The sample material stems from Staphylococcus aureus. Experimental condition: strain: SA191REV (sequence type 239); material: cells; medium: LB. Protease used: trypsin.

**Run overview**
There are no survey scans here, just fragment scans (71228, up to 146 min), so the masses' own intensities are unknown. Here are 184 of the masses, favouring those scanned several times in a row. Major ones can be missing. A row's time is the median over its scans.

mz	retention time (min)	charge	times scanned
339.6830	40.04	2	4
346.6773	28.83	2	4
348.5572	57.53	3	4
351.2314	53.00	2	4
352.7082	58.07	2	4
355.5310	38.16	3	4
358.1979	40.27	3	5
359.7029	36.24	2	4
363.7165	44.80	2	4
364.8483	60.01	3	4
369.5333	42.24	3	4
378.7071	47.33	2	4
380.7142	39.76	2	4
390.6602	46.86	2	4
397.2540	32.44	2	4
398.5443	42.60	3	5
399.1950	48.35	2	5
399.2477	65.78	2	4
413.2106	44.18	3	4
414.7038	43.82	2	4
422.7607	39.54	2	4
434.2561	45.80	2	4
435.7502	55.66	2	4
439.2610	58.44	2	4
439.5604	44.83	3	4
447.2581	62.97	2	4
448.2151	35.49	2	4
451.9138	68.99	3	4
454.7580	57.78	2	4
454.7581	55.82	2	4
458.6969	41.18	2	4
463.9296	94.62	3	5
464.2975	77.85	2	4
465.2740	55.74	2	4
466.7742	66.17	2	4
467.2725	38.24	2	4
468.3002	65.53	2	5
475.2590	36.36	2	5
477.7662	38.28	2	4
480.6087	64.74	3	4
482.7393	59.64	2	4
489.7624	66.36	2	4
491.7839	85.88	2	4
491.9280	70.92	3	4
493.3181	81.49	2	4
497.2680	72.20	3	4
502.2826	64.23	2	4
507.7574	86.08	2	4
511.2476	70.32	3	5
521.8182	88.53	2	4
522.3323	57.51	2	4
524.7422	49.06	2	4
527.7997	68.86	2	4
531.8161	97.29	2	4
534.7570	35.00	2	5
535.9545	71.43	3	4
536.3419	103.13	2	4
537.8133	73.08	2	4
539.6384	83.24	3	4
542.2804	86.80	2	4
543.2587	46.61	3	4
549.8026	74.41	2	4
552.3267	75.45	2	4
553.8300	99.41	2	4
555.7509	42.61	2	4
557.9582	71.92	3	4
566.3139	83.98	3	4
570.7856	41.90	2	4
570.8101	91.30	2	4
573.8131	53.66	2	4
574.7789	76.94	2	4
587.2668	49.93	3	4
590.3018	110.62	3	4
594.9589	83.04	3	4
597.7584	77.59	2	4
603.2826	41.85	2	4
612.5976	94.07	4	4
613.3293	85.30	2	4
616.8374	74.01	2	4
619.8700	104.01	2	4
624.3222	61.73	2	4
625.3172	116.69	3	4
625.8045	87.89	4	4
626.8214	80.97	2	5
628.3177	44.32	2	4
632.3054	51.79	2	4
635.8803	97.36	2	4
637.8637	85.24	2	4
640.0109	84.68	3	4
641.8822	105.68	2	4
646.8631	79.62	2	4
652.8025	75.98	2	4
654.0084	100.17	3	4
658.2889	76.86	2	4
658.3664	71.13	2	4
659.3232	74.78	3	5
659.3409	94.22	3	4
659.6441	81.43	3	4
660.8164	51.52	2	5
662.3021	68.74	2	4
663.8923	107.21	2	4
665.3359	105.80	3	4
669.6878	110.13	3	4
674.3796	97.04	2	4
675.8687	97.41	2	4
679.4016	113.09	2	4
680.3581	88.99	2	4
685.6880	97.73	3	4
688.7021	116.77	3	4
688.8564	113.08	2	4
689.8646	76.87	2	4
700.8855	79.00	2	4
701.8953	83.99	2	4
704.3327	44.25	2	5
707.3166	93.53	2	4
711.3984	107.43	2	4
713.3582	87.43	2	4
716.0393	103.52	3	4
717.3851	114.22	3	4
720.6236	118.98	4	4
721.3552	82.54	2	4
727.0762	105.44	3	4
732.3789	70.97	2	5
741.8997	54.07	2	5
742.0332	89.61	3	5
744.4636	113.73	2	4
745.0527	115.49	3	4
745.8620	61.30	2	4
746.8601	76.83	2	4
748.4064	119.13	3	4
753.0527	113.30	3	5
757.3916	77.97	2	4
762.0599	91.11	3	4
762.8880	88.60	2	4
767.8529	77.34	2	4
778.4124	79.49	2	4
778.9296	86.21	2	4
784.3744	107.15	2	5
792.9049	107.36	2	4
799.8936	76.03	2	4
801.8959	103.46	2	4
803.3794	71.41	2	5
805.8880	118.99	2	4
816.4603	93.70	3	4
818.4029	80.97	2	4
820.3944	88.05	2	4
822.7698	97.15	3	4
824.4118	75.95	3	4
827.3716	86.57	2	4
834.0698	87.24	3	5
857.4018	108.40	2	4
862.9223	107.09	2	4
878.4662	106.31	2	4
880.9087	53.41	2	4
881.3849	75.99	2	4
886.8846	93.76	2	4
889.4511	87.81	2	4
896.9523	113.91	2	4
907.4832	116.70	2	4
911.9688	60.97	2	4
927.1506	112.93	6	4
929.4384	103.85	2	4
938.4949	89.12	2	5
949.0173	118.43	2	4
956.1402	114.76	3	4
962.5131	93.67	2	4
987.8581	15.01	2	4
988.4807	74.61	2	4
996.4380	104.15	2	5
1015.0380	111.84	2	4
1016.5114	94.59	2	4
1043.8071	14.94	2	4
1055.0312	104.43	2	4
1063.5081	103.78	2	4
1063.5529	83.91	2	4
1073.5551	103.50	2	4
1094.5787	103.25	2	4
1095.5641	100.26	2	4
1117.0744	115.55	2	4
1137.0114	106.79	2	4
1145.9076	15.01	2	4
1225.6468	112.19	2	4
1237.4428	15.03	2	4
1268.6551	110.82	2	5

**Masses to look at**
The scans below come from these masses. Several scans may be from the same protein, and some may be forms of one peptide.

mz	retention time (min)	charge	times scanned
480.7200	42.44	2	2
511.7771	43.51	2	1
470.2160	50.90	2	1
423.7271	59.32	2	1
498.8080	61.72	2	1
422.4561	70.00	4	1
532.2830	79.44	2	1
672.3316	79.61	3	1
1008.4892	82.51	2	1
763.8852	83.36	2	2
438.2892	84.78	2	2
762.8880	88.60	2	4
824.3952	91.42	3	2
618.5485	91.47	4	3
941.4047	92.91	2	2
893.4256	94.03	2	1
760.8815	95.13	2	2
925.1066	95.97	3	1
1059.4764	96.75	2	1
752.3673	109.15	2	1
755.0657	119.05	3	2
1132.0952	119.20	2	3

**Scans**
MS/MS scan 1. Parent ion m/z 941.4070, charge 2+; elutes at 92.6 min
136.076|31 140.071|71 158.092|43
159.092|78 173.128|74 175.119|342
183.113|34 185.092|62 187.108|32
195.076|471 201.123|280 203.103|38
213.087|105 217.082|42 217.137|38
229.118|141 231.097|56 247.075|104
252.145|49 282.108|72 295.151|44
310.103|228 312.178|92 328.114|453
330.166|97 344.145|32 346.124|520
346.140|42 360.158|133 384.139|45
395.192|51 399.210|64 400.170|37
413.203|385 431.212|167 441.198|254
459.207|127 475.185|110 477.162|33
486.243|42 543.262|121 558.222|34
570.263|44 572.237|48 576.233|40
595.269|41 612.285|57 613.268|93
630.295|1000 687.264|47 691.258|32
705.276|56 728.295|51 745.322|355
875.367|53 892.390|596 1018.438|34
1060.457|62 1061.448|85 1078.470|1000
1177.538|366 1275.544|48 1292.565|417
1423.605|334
Sequence: ETDIMDVWFDSGSSHR
Probability correct: 99%
From: Isoleucine--tRNA ligase (ileS, P67508)
Annotated peaks:
  1078.470 y9
  630.295 y6
  892.390 y8
  346.124 b3
  328.114 b3-H2O
  1292.565 y11
  1177.538 y10
  745.322 y7
  175.119 y1
  1423.605 y12
  201.123 internal DI-CO
  441.198 b4-H2O
  431.212 a4
  229.118 internal DI
  360.158 internal DIM
  459.207 b4
  543.262 y5
  475.185 internal DIMD
  213.087 b2-H2O
  247.075 internal MD
  330.166 internal TDI
  613.268 y6-NH3
  312.178 y2
  1061.448 y9-NH3
  159.092 imm(W)
  399.210 y3
  1060.457 y9-H2O
  612.285 y6-H2O
  705.276 b6
  231.097 b2
  875.367 y8-NH3
  728.295 y7-NH3
  572.237 b5-H2O
  1275.544 y11-NH3
  687.264 b6-H2O
  295.151 y2-NH3
  158.092 y1-NH3
  346.140 internal MDV
  217.082 internal TD
  486.243 y4
  203.103 a2

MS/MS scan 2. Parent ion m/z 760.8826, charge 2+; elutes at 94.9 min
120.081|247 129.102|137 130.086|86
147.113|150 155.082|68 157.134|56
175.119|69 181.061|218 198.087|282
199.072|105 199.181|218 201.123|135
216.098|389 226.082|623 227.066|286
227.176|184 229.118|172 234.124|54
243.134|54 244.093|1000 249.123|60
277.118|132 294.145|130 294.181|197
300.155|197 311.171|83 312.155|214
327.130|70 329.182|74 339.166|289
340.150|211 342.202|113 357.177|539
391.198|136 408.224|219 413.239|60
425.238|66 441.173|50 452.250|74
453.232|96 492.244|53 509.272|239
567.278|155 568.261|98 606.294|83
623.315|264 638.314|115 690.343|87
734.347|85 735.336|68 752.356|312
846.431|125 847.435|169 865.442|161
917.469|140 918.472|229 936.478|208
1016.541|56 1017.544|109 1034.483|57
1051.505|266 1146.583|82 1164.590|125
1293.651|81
Sequence: QDILDAIENTNFK
Probability correct: 99%
From: Isoleucine--tRNA ligase (ileS, P67508)
Annotated peaks:
  244.093 b2
  226.082 b2-H2O
  357.177 b3
  216.098 a2
  752.356 y6
  339.166 b3-H2O
  227.066 b2-NH3
  1051.505 y9
  623.315 y5
  120.081 imm(F)
  509.272 y4
  918.472 y8-H2O
  408.224 y3
  340.150 b3-NH3
  936.478 y8
  300.155 internal LDA
  294.181 y2
  229.118 internal DI
  847.435 y7-H2O
  865.442 y7
  567.278 b5-H2O
  147.113 y1
  129.102 y1-H2O
  391.198 y3-NH3
  201.123 internal DI-CO
  1164.590 y10
  638.314 b6-H2O
  342.202 internal DIL
  568.261 b5-NH3
  453.232 b4-NH3
  130.086 y1-NH3
  734.347 y6-H2O
  606.294 y5-NH3
  1146.583 y10-H2O
  329.182 a3
  452.250 b4-H2O
  735.336 y6-NH3
  413.239 internal ILDA
  1034.483 y9-NH3
  243.134 internal IE
  492.244 y4-NH3
Likely co-fragmented peptide: ILFEVAGVSEEVAR (2+), giving y1 175.119, b2 227.176, y6 690.343, y8 846.431, y9 917.469, y10 1016.541

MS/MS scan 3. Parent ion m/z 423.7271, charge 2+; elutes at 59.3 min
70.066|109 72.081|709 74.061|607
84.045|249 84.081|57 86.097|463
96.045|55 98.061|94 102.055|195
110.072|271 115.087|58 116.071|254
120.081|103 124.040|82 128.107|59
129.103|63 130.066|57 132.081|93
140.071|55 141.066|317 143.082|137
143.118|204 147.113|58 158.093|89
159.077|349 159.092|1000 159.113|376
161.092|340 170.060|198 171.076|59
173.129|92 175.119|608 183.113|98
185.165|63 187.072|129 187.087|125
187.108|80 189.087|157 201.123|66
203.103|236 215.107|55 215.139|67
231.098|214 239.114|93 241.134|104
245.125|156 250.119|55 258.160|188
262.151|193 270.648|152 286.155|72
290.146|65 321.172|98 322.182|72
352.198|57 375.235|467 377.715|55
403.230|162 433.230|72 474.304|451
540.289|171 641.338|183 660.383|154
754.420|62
Sequence: GEWVISR
Probability correct: 99%
From: Isoleucine--tRNA ligase (ileS, P67508)
Annotated peaks:
  159.092 imm(W)
  72.081 imm(V)
  175.119 y1
  375.235 y3
  86.097 imm(L/I)
  474.304 y4
  159.077 a2
  84.045 imm(E-H2O)
  102.055 imm(E)
  262.151 y2
  258.160 internal WV-CO
  245.125 y2-NH3
  660.383 y5
  187.072 b2
  183.113 internal IS-H2O
  173.129 internal IS-CO
  158.093 y1-NH3
  286.155 internal WV
  322.182 y5-NH3^2
  201.123 internal IS
Likely co-fragmented peptide: TSVTELTHLDR (3+), giving b2 189.087, y2 290.146, y3 403.230, y4 540.289, y5 641.338, y6 754.420

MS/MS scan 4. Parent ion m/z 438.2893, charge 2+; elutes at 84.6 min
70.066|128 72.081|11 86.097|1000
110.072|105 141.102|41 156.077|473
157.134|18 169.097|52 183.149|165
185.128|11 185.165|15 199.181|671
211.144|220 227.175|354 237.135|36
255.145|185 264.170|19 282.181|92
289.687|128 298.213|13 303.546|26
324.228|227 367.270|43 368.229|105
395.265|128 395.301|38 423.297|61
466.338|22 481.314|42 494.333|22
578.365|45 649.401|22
Sequence: LLAPILVH
Probability correct: 99%
From: Isoleucine--tRNA ligase (ileS, P67508)
Annotated peaks:
  86.097 imm(L/I)
  199.181 a2
  156.077 y1
  227.175 b2
  324.228 internal PIL
  211.144 internal PI
  255.145 y2
  183.149 internal PI-CO
  289.687 y5^2
  395.265 b4
  70.066 imm(P)
  368.229 y3
  110.072 imm(H)
  282.181 internal LAP
  423.297 internal PILV
  169.097 internal AP
  578.365 y5
  367.270 a4
  481.314 y4
  141.102 internal AP-CO
  237.135 y2-H2O
  649.401 y6
  157.134 internal LA-CO
  298.213 b3
  185.128 internal LA
  72.081 imm(V)

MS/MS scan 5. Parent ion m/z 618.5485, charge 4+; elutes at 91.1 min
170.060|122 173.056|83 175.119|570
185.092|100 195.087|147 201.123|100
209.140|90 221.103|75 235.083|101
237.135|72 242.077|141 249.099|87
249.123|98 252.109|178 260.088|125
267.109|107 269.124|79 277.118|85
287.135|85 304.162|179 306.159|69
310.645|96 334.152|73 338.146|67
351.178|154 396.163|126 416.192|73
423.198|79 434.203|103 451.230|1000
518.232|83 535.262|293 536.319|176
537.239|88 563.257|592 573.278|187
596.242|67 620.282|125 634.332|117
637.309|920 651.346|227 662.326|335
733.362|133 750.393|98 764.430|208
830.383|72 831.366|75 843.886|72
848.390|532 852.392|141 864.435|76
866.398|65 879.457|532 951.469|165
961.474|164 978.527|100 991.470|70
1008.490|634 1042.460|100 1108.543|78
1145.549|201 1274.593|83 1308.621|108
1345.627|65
Sequence: ETVNHVADLFAEHGSNIWFER
Probability correct: 99%
From: Isoleucine--tRNA ligase (ileS, P67508)
Annotated peaks:
  451.230 y3
  637.309 y4
  1008.490 y8
  563.257 b5-H2O
  175.119 y1
  848.390 b8-H2O
  662.326 b6-H2O
  1145.549 y9
  573.278 y9^2
  304.162 y2
  252.109 internal NH
  951.469 y7
  961.474 b9-H2O
  351.178 internal VNH
  195.087 internal HG
  852.392 b16-H2O^2
  733.362 b7-H2O
  396.163 internal HGSN
  620.282 y4-NH3
  1308.621 b12-H2O
  267.109 internal EH
  434.203 y3-NH3
  201.123 internal TV
  249.123 internal FE-CO
  750.393 y5
  310.645 y4-NH3^2
  209.140 internal HV-CO
  249.099 internal EH-H2O
  277.118 internal FE
  287.135 y2-NH3
  1274.593 y10
  423.198 internal HVAD
  1108.543 b10-H2O
  864.435 y6
  334.152 internal WF
  237.135 internal HV
  991.470 y8-NH3
  306.159 internal WF-CO
  338.146 internal AEH
  1345.627 y11
  866.398 b8

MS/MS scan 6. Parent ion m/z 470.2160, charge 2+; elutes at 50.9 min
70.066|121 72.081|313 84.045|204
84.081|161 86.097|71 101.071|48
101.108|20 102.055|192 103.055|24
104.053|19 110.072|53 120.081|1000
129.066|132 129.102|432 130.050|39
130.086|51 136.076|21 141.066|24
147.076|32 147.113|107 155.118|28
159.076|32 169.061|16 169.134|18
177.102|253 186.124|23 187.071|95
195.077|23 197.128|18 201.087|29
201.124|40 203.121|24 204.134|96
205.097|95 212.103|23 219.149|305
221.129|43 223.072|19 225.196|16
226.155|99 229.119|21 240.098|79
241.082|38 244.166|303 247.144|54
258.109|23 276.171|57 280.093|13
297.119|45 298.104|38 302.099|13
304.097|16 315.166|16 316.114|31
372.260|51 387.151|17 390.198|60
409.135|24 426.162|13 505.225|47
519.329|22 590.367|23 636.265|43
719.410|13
Sequence: GFVMDGEGK
Probability correct: 95%
From: Isoleucine--tRNA ligase (ileS, P67508)
Annotated peaks:
  120.081 imm(F)
  129.102 y1-H2O
  72.081 imm(V)
  177.102 a2
  84.045 imm(E-H2O)
  102.055 imm(E)
  84.081 imm(K-NH3)
  147.113 y1
  204.134 y2
  205.097 b2
  390.198 y4
  276.171 a3
  130.086 y1-NH3
  505.225 y5
  636.265 y6
  186.124 y2-H2O
  101.108 imm(K)
  104.053 imm(M)
  304.097 internal MDG
  315.166 y3-H2O
  302.099 internal DGE

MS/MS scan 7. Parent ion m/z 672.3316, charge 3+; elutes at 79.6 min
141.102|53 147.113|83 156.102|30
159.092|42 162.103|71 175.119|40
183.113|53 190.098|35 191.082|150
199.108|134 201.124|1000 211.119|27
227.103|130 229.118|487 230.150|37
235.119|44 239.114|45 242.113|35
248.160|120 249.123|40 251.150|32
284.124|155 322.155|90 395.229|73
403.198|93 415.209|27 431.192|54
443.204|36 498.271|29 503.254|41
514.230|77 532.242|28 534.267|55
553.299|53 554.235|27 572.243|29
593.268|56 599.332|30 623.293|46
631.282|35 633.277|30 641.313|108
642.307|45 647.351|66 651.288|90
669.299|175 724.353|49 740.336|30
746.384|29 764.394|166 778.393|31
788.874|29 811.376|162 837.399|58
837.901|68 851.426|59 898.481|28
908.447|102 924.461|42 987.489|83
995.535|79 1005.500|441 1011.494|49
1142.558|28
Sequence: DLLPEGFTHPGSPNGTFTK
Probability correct: 99%
From: Isoleucine--tRNA ligase (ileS, P67508)
Annotated peaks:
  201.124 a2
  229.118 b2
  1005.500 y10
  669.299 internal PEGFTH
  764.394 y7
  284.124 internal PEG
  199.108 internal PE-CO
  227.103 internal PE
  248.160 y2
  908.447 y9
  987.489 y10-H2O
  147.113 y1
  395.229 y3
  837.901 y16^2 isotope
  851.426 y8
  837.399 y16^2
  431.192 internal PEGF
  553.299 y5
  724.353 y14^2
  239.114 internal TH
  235.119 internal HP
  503.254 y10^2
  249.123 internal FT
  230.150 y2-H2O
  443.204 internal GFTH
  242.113 internal PGS
  746.384 y7-H2O
  788.874 y15^2
  532.242 internal PEGFT
  1142.558 y11
  211.119 internal TH-CO

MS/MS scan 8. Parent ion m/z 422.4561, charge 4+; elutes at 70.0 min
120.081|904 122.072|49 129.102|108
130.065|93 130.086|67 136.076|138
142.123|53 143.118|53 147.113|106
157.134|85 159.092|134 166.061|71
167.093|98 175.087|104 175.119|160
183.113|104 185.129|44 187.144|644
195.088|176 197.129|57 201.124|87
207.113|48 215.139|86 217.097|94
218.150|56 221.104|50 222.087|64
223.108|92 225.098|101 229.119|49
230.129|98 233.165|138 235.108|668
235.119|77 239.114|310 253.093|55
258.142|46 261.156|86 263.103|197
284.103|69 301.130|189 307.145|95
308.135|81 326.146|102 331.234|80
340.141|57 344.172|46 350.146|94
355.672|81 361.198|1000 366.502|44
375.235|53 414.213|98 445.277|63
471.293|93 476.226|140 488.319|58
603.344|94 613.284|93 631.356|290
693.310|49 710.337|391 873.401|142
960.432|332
Sequence: LDFITHSYPHDWR
Probability correct: 99%
From: Isoleucine--tRNA ligase (ileS, P67508)
Annotated peaks:
  361.198 y2
  120.081 imm(F)
  235.108 internal DF-CO
  187.144 internal IT-CO
  710.337 y5
  960.432 y7
  239.114 internal TH
  263.103 internal DF
  175.119 y1
  873.401 y6
  476.226 y3
  136.076 imm(Y)
  159.092 imm(W)
  326.146 internal THS
  225.098 internal HS
  307.145 y4^2
  350.146 internal PHD
  613.284 y4
  201.124 a2
  215.139 internal IT
  355.672 y5^2
  308.135 internal THS-H2O
  235.119 internal PH
  197.129 internal IT-H2O
  253.093 internal HD
  221.104 internal TH-H2O
  229.119 b2
  693.310 y5-NH3
  344.172 y2-NH3
  366.502 y8^3

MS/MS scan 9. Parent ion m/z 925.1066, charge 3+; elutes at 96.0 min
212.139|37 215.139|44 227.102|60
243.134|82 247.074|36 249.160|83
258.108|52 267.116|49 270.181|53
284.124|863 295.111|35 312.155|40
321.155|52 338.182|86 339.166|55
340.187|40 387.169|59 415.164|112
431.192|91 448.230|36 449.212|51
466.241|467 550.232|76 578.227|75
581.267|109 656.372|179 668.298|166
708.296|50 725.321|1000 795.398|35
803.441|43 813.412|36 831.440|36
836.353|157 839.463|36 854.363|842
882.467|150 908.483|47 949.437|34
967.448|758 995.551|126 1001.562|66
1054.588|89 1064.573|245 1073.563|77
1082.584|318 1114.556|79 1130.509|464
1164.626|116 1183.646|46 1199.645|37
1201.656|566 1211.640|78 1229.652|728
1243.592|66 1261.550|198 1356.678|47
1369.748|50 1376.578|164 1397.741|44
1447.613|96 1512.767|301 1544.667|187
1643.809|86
Sequence: GVLETRPELSFPADMYLEGSDQYR
Probability correct: 99%
From: Isoleucine--tRNA ligase (ileS, P67508)
Annotated peaks:
  725.321 y6
  284.124 internal PAD
  854.363 y7
  967.448 y8
  1229.652 b11
  1201.656 a11
  466.241 y3
  1130.509 y9
  1082.584 b10
  1512.767 b14
  1064.573 b10-H2O
  1261.550 y10
  1544.667 y13
  656.372 b6
  668.298 y5
  1376.578 y11
  836.353 y7-H2O
  882.467 b8
  995.551 b9
  415.164 internal PADM
  581.267 y4
  1447.613 y12
  431.192 internal FPAD
  1054.588 a10
  338.182 y2
  1643.809 b15
  243.134 internal LE
  1211.640 b11-H2O
  578.227 internal PADMY
  227.102 internal PE
  270.181 b3
  321.155 y2-NH3
  449.212 y3-NH3
  1369.748 a13
  708.296 y6-NH3
  267.116 internal MY-CO
  1397.741 b13
  215.139 internal LE-CO
  340.187 internal PEL
  448.230 y3-H2O
  247.074 internal DM
  295.111 internal MY
  949.437 y8-H2O

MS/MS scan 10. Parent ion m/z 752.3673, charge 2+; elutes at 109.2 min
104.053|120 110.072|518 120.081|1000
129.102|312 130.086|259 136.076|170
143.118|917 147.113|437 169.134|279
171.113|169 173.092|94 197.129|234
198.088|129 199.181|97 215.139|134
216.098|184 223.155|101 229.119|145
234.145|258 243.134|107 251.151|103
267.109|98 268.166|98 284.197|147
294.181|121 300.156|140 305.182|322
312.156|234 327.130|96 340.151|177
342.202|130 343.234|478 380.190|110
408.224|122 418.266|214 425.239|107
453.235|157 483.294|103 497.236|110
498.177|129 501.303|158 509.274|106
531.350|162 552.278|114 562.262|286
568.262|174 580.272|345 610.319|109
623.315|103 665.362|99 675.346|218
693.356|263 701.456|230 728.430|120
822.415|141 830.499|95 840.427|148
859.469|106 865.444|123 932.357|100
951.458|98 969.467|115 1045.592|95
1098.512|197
Relative to scan 2, the neutral mass is about 17.03 Da lighter. The peaks in common include that scan's y1, y2, y3, y4, y5 and y7. Moved by the same mass: scan 2's b3 to 340.151.
Sequence: (pyro)-QDILDAIENTNFK
Probability correct: 99%
From: Isoleucine--tRNA ligase (ileS, P67508)
Annotated peaks:
  120.081 imm(F)
  147.113 y1
  129.102 y1-H2O
  130.086 y1-NH3
  312.156 a3
  340.151 b3
  568.262 b5
  453.235 b4
  300.156 internal LDA
  342.202 internal DIL
  865.444 y7
  408.224 y3
  294.181 y2
  425.239 a4
  509.274 y4
  623.315 y5
Likely co-fragmented peptide: EAIEHIFEELGGTEGLLIASK (3+), giving y2 234.145, y3 305.182, y4 418.266, y5 531.350, b5 580.272, b6 693.356, y7 701.456, y8 830.499, b7 840.427, b8 969.467, y11 1045.592, b9 1098.512

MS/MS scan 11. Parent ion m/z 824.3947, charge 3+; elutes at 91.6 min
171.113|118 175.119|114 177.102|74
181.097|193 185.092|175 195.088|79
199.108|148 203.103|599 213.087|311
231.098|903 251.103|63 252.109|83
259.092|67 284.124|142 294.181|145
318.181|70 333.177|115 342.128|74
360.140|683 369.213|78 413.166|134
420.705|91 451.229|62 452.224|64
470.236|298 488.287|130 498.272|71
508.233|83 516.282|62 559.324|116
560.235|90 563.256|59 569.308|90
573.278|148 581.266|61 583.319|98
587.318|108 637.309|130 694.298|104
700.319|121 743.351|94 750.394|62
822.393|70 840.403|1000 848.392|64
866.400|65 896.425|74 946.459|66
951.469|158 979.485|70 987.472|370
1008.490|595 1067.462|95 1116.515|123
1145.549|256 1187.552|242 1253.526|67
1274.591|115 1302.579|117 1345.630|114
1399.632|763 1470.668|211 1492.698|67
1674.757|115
The same neutral mass as scan 5, in a different charge state. Recurring here: that scan's y4, y5, y7, y8, y9, y9^2, y10 and y11.
Sequence: ETVNHVADLFAEHGSNIWFER
Probability correct: 99%
From: Isoleucine--tRNA ligase (ileS, P67508)
Annotated peaks:
  231.098 b2
  203.103 a2
  1008.490 y8
  213.087 b2-H2O
  1145.549 y9
  951.469 y7
  573.278 y9^2
  637.309 y4
  1274.591 y10
  175.119 y1
  1345.630 y11
  896.425 y15^2
  979.485 b9
  1492.698 y12
  866.400 b8
  848.392 b8-H2O
  452.224 internal TVNH
  750.394 y5
  451.229 y3
  581.266 b5
  563.256 b5-H2O

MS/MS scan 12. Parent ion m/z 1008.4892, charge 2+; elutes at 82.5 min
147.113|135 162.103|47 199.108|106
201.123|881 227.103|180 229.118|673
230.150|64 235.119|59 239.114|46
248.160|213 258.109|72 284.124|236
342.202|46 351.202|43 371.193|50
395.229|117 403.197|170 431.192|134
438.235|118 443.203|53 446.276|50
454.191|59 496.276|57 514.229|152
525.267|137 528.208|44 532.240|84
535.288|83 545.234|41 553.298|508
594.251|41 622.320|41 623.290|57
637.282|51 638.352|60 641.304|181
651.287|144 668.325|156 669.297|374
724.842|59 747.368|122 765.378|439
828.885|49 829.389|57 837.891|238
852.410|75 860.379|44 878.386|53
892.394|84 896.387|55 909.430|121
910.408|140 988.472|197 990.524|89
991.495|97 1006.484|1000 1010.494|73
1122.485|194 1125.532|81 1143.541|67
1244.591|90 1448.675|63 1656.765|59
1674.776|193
Against scan 7, this peptide measures about 0.99 Da heavier. The peaks in common include that scan's b2, y1, y2, y3 and y5. Moved by the same mass: that scan's y7 to 765.378, y8 to 852.410, y9 to 909.430, y10 to 1006.484, y11 to 1143.541.
Sequence: DLLPEGFTHPGSPN(deam)GTFTK
Probability correct: 99%
From: Isoleucine--tRNA ligase (ileS, P67508)
Annotated peaks:
  1006.484 y10
  201.123 a2
  229.118 b2
  553.298 y5
  765.378 y7
  669.297 internal PEGFTH
  837.891 y16^2
  284.124 internal PEG
  248.160 y2
  988.472 y10-H2O
  1674.776 y16
  227.103 internal PE
  668.325 y6
  147.113 y1
  431.192 internal PEGF
  747.368 y7-H2O
  909.430 y9
  395.229 y3
  199.108 internal PE-CO
  1244.591 y12
  532.240 internal PEGFT
  535.288 y5-H2O
  1125.532 y11-H2O
  852.410 y8
  1010.494 b9
  1143.541 y11
  230.150 y2-H2O
  1448.675 y14
  235.119 internal HP
  1656.765 y16-H2O
  724.842 y14^2
  454.191 internal PGSPN(deam)
  496.276 y4
  829.389 y16-H2O^2 isotope
  443.203 internal GFTH
  828.885 y16-H2O^2
  342.202 b3
  239.114 internal TH

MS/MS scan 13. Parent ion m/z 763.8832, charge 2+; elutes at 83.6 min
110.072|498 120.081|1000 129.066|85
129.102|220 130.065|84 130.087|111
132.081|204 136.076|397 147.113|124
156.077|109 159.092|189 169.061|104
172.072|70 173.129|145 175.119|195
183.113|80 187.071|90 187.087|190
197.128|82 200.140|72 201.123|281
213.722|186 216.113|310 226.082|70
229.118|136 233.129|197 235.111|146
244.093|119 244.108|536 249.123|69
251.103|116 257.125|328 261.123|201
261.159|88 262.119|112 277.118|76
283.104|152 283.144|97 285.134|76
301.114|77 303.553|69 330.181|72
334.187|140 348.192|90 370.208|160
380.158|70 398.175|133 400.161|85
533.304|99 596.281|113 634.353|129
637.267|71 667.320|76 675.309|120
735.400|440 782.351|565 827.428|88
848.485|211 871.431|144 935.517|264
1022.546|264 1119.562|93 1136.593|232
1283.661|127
Sequence: GWFNSSITTSVATR
Probability correct: 99%
From: Isoleucine--tRNA ligase (ileS, P67508)
Annotated peaks:
  120.081 imm(F)
  244.108 b2
  735.400 y7
  216.113 a2
  935.517 y9
  1022.546 y10
  1136.593 y11
  848.485 y8
  175.119 y1
  159.092 imm(W)
  634.353 y6
  1283.661 y12
  533.304 y5
  1119.562 y11-NH3
  330.181 y3-NH3

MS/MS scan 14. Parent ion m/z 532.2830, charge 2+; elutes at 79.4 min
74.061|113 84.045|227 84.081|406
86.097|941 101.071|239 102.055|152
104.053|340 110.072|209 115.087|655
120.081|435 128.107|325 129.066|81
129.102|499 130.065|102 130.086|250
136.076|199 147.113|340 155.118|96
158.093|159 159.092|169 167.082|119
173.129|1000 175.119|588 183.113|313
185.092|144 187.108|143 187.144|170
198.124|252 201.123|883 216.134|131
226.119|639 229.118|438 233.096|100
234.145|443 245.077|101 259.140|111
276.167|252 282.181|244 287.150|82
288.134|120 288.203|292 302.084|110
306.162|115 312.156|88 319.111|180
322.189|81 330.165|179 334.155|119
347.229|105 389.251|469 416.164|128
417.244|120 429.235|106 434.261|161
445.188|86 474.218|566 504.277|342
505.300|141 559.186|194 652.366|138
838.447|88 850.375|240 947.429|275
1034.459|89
Sequence: PQWFASISK
Probability correct: 99%
From: Isoleucine--tRNA ligase (ileS, P67508)
Annotated peaks:
  86.097 imm(L/I)
  226.119 b2
  129.102 y1-H2O
  234.145 y2
  120.081 imm(F)
  84.081 imm(K-NH3)
  147.113 y1
  198.124 a2
  130.086 y1-NH3
  101.071 imm(Q)
  84.045 imm(Q-NH3)
  159.092 imm(W)
  434.261 y4
  505.300 y5
  652.366 y6
  216.134 y2-H2O
  347.229 y3
  838.447 y7

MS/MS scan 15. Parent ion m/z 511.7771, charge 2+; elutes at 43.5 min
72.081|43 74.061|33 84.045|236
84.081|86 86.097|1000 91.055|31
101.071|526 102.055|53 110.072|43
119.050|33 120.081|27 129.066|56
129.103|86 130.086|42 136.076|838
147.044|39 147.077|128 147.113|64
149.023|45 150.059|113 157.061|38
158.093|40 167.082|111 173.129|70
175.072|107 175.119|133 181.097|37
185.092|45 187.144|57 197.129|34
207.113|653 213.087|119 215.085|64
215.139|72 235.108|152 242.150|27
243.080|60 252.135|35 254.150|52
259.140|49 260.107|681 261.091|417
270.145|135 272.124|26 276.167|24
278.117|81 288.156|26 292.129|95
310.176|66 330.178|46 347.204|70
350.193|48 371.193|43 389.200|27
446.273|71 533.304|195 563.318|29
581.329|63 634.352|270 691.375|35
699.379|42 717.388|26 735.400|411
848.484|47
Compared with scan 13, the neutral mass is about 504.21 Da lighter. The peaks in common include that scan's y1, y5, y6, y7 and y8.
Sequence: SSITTSVATR
Probability correct: 99%
From: Isoleucine--tRNA ligase (ileS, P67508)
Annotated peaks:
  86.097 imm(L/I)
  735.400 y7
  634.352 y6
  533.304 y5
  270.145 b3-H2O
  175.119 y1
  147.077 a2
  175.072 b2
  446.273 y4
  347.204 y3
  259.140 y2-NH3
  848.484 y8
  330.178 y3-NH3
  371.193 b4-H2O
  72.081 imm(V)
  158.093 y1-NH3
  157.061 b2-H2O
  74.061 imm(T)
  389.200 b4
  288.156 b3
  717.388 y7-H2O
  276.167 y2

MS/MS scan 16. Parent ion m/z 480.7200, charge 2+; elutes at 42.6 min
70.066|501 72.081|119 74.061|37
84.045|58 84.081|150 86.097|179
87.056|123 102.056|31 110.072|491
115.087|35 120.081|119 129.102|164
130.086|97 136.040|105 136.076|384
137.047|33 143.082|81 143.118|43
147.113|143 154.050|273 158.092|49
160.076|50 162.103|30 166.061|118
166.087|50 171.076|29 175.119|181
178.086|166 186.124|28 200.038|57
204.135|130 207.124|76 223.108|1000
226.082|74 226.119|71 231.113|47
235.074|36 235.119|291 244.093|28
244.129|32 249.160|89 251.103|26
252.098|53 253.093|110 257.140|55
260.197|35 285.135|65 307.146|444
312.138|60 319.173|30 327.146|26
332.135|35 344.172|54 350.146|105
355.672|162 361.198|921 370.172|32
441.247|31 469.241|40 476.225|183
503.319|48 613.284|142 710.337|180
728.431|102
Against scan 8, the neutral mass is about 726.37 Da lighter. Recurring here: scan 8's y1, y2, y3, y4, y4^2, y5 and y5^2.
Sequence: SYPHDWR
Probability correct: 95%
From: Isoleucine--tRNA ligase (ileS, P67508)
Annotated peaks:
  223.108 a2
  361.198 y2
  70.066 imm(P)
  110.072 imm(H)
  307.146 y4^2
  136.076 imm(Y)
  235.119 internal PH
  476.225 y3
  175.119 y1
  710.337 y5
  355.672 y5^2
  613.284 y4
  253.093 internal HD
  350.146 internal PHD
  207.124 internal PH-CO
  344.172 y2-NH3
  158.092 y1-NH3
  251.103 b2

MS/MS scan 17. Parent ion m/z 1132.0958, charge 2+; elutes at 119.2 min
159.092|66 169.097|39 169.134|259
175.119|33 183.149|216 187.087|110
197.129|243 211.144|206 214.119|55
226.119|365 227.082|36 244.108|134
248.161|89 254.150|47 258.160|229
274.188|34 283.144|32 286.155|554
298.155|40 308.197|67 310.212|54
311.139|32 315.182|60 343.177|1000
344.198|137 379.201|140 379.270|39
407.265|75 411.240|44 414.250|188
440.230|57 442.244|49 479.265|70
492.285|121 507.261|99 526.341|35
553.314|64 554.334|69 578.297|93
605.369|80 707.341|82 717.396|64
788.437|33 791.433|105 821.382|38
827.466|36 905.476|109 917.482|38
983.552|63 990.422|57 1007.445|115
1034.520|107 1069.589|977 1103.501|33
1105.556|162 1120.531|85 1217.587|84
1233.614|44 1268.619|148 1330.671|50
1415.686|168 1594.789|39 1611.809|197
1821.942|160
Sequence: VWGVPLPVFYAENGEIIMTK
Probability correct: 99%
From: Isoleucine--tRNA ligase (ileS, P67508)
Annotated peaks:
  343.177 b3
  286.155 b2
  169.134 internal VP-CO
  197.129 internal VP
  258.160 a2
  183.149 internal PL-CO
  211.144 internal PL
  1611.809 y14
  414.250 a4
  1415.686 y12
  1105.556 y10
  1821.942 y16
  1268.619 y11
  379.201 y3
  344.198 internal PVF
  244.108 internal WG
  492.285 y4
  905.476 y8
  1034.520 y9
  791.433 y7
  507.261 internal PVFY
  578.297 internal PVFYA
  248.161 y2
  707.341 internal PVFYAE
  605.369 y5
  407.265 internal VPLP
  554.334 internal PLPVF
  308.197 internal PLP
  159.092 imm(W)
  717.396 internal PLPVFY
  315.182 a3
  440.230 internal WGVP
  310.212 internal VPL
  442.244 b4
  254.150 internal GVP
  1594.789 y14-NH3
  283.144 internal FY-CO
  311.139 internal FY

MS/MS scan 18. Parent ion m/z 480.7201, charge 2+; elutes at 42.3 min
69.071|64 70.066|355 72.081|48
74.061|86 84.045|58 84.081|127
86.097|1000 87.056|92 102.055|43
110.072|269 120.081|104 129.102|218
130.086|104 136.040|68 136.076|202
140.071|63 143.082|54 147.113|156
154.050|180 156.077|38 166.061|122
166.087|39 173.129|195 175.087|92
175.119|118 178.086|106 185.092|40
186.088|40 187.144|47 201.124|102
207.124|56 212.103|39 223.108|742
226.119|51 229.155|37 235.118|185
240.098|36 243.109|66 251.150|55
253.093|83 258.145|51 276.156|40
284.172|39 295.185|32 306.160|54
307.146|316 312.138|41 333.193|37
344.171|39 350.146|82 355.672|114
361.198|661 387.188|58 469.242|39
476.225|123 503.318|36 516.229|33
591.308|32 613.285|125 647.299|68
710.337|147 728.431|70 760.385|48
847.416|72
Same precursor as scan 16 and at about the same time. The peaks in common include that scan's y1, y2, y3, y4, y4^2, y5 and y5^2.
Sequence: SYPHDWR
Probability correct: 98%
From: Isoleucine--tRNA ligase (ileS, P67508)
Annotated peaks:
  223.108 a2
  361.198 y2
  70.066 imm(P)
  307.146 y4^2
  110.072 imm(H)
  136.076 imm(Y)
  235.118 internal PH
  710.337 y5
  613.285 y4
  476.225 y3
  175.119 y1
  355.672 y5^2
  253.093 internal HD
  350.146 internal PHD
  243.109 b4^2
  207.124 internal PH-CO
  344.171 y2-NH3

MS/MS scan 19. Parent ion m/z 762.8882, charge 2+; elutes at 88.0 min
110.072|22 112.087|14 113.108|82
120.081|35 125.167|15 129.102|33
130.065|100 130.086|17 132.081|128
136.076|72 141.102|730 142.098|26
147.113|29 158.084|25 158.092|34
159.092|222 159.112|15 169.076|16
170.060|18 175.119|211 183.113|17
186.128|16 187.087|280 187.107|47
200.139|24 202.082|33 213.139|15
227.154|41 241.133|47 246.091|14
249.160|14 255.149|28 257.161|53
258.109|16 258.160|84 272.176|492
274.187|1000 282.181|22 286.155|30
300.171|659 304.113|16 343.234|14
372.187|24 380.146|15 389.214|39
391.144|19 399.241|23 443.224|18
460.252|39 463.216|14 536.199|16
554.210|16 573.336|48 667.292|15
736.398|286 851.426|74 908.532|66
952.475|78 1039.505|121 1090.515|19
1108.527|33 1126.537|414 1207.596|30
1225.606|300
Sequence: LWVSSTDYLADVR
Probability correct: 98%
From: Isoleucine--tRNA ligase (ileS, P67508)
Annotated peaks:
  274.187 y2
  300.171 b2
  272.176 a2
  1126.537 y10
  1225.606 y11
  736.398 y6
  159.092 imm(W)
  175.119 y1
  1039.505 y9
  258.160 internal WV-CO
  952.475 y8
  851.426 y7
  136.076 imm(Y)
  257.161 y2-NH3
  573.336 y5
  187.107 internal VS
  389.214 y3
  460.252 y4
  158.092 y1-NH3
  1108.527 y10-H2O
  1207.596 y11-H2O
  286.155 internal WV
  372.187 y3-NH3
  399.241 b3
  391.144 internal SSTD
  443.224 y4-NH3
  304.113 internal STD
  380.146 internal TDY
  159.112 internal VS-CO
  463.216 internal DYLA
  112.087 imm(R-NH3)

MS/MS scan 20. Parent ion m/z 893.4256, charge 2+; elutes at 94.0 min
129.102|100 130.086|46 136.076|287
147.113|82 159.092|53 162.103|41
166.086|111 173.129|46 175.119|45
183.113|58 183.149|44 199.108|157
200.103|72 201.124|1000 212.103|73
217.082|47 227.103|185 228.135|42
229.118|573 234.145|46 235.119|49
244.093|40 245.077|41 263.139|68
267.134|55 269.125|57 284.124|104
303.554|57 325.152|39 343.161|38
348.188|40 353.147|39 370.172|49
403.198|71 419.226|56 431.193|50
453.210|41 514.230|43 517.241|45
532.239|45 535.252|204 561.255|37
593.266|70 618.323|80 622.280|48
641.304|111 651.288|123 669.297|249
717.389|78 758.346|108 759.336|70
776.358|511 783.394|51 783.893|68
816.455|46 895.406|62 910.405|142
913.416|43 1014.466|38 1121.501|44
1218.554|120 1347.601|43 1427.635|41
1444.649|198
Relative to scan 7, this peptide measures about 229.14 Da lighter. Shared peaks include scan 7's b2. Moved by the same mass: scan 7's y3 to 166.086 (y1 here), y7 to 535.252 (y5 here), y8 to 622.280 (y6 here), y10 to 776.358 (y8 here), y11 to 913.416 (y9 here).
Sequence: DLLPEGFTHPGSPNGTF
Probability correct: 99%
From: Isoleucine--tRNA ligase (ileS, P67508)
Annotated peaks:
  201.124 a2
  229.118 b2
  776.358 y8
  669.297 internal PEGFTH
  535.252 y5
  1444.649 y14
  227.103 internal PE
  199.108 internal PE-CO
  1218.554 y12
  166.086 y1
  758.346 y8-H2O
  284.124 internal PEG
  212.103 internal PN
  759.336 y8-NH3
  895.406 y9-H2O
  269.125 internal PNG
  267.134 y2
  431.193 internal PEGF
  235.119 internal HP
  370.172 internal PNGT
  622.280 y6
  532.239 internal PEGFT
  517.241 y5-H2O
  1347.601 y13
  913.416 y9
  1427.635 y14-NH3
  453.210 internal PGSPN
  1014.466 y10

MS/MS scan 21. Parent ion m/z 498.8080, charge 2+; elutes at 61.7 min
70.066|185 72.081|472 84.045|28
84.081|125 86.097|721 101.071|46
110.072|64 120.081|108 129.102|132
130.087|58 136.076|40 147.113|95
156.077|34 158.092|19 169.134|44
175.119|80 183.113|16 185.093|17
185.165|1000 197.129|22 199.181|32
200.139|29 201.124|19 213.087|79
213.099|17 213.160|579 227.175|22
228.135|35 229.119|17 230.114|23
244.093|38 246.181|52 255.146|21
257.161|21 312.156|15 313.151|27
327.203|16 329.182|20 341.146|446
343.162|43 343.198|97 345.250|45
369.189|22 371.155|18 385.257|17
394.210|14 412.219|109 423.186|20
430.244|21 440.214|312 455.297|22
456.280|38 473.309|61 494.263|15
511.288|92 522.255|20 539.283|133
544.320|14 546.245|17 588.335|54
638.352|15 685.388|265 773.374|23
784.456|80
Sequence: VIVPDQVVK
Probability correct: 99%
From: Isoleucine--tRNA ligase (ileS, P67508)
Annotated peaks:
  185.165 a2
  86.097 imm(L/I)
  213.160 b2
  72.081 imm(V)
  341.146 internal PDQ
  440.214 internal VPDQ
  685.388 y6
  70.066 imm(P)
  539.283 internal PDQVV
  129.102 y1-H2O
  84.081 imm(K-NH3)
  343.198 y6^2
  147.113 y1
  784.456 y7
  213.087 internal PD
  473.309 y4
  130.087 y1-NH3
  588.335 y5
  246.181 y2
  101.071 imm(Q)
  345.250 y3
  169.134 internal VP-CO
  343.162 internal DQV
  456.280 y4-NH3
  244.093 internal DQ
  228.135 internal QV
  200.139 internal QV-CO
  84.045 imm(Q-NH3)
  197.129 internal VP
  455.297 y4-H2O
  185.093 internal PD-CO
  327.203 internal QVV
  312.156 internal VPD

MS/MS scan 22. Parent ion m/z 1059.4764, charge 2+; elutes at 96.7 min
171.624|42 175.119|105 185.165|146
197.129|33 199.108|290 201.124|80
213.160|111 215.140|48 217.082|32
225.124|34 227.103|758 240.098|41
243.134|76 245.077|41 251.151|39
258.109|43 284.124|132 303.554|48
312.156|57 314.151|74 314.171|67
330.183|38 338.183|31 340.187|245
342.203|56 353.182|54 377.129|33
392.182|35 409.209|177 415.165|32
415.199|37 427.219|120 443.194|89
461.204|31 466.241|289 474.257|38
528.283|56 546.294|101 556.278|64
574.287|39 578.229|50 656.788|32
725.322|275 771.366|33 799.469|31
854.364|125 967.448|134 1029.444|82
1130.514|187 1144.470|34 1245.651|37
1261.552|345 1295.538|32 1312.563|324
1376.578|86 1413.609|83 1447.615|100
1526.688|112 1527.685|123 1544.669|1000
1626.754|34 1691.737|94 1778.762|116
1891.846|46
Relative to scan 9, this peptide measures about 655.36 Da lighter. The peaks in common include scan 9's y6, y7, y8, y9, y10, y11, y12 and y13. Moved by the same mass: scan 9's b8 to 227.103 (b2 here), b9 to 340.187 (b3 here), b10 to 427.219 (b4 here), b11 to 574.287 (b5 here).
Sequence: PELSFPADMYLEGSDQYR
Probability correct: 99%
From: Isoleucine--tRNA ligase (ileS, P67508)
Annotated peaks:
  1544.669 y13
  227.103 b2
  1261.552 y10
  199.108 a2
  466.241 y3
  725.322 y6
  340.187 b3
  1130.514 y9
  409.209 b4-H2O
  967.448 y8
  284.124 internal PAD
  854.364 y7
  427.219 b4
  1778.762 y15
  175.119 y1
  546.294 a5
  1447.615 y12
  1691.737 y14
  1376.578 y11
  201.124 internal LS
  243.134 internal EL
  556.278 b5-H2O
  578.229 internal PADMY
  215.140 internal EL-CO
  1891.846 y16
  574.287 b5
  225.124 internal EL-H2O
  415.165 internal PADM
  338.183 y2

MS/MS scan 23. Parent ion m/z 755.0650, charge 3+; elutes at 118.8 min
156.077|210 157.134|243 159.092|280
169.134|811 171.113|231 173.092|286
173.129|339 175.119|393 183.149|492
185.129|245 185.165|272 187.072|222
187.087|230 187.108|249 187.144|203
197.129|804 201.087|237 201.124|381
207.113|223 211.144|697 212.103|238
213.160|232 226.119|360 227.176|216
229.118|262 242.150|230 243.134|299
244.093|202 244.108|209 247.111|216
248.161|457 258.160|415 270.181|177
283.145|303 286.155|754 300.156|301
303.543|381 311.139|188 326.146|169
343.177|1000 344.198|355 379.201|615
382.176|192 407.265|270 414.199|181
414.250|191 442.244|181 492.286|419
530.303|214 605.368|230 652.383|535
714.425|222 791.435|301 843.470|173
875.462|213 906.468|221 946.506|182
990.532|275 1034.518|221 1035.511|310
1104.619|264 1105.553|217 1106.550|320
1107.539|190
The same neutral mass as scan 17, at another charge and at about the same time. The peaks in common include that scan's b4, y2, y3, y4, y5, y7, y9 and y10.
Sequence: VWGVPLPVFYAENGEIIMTK
Probability correct: 99%
From: Isoleucine--tRNA ligase (ileS, P67508)
Annotated peaks:
  343.177 b3
  286.155 b2
  379.201 y3
  652.383 b6
  248.161 y2
  492.286 y4
  258.160 a2
  344.198 internal PVF
  300.156 internal GEI
  791.435 y7
  159.092 imm(W)
  407.265 internal VPLP
  605.368 y5
  1034.518 y9
  1105.553 y10
  382.176 internal FYA
  414.250 a4
  414.199 internal NGEI
  442.244 b4

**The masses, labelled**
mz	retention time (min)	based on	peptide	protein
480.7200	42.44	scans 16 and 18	SYPHDWR	ileS
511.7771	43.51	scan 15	SSITTSVATR	ileS
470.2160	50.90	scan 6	GFVMDGEGK	ileS
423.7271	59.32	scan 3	GEWVISR	ileS
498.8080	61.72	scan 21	VIVPDQVVK	ileS
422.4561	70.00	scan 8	LDFITHSYPHDWR	ileS
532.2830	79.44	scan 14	PQWFASISK	ileS
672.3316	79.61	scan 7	DLLPEGFTHPGSPNGTFTK	ileS
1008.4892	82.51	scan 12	DLLPEGFTHPGSPN(deam)GTFTK	ileS
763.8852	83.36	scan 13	GWFNSSITTSVATR	ileS
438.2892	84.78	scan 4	LLAPILVH	ileS
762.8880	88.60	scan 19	LWVSSTDYLADVR	ileS
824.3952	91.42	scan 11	ETVNHVADLFAEHGSNIWFER	ileS
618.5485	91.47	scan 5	ETVNHVADLFAEHGSNIWFER	ileS
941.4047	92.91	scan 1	ETDIMDVWFDSGSSHR	ileS
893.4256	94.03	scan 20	DLLPEGFTHPGSPNGTF	ileS
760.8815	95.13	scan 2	QDILDAIENTNFK	ileS
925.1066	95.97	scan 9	GVLETRPELSFPADMYLEGSDQYR	ileS
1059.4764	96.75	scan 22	PELSFPADMYLEGSDQYR	ileS
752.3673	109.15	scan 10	(pyro)-QDILDAIENTNFK	ileS
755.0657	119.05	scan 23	VWGVPLPVFYAENGEIIMTK	ileS
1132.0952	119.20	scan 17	VWGVPLPVFYAENGEIIMTK	ileS

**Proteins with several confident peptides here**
- Scans 1, 2, 3, 4, 5, 6, 7, 8, 9, 10, 11, 12, 13, 14, 15, 16, 17, 18, 19, 20, 21, 22 and 23: 18 peptides of Isoleucine--tRNA ligase (ileS, P67508). These scans cover residues 387-399, 410-418, 421-433, 449-455, 458-498, 502-574, 586-594, 603-611, 620-632 and 755-762 of its 917 residues.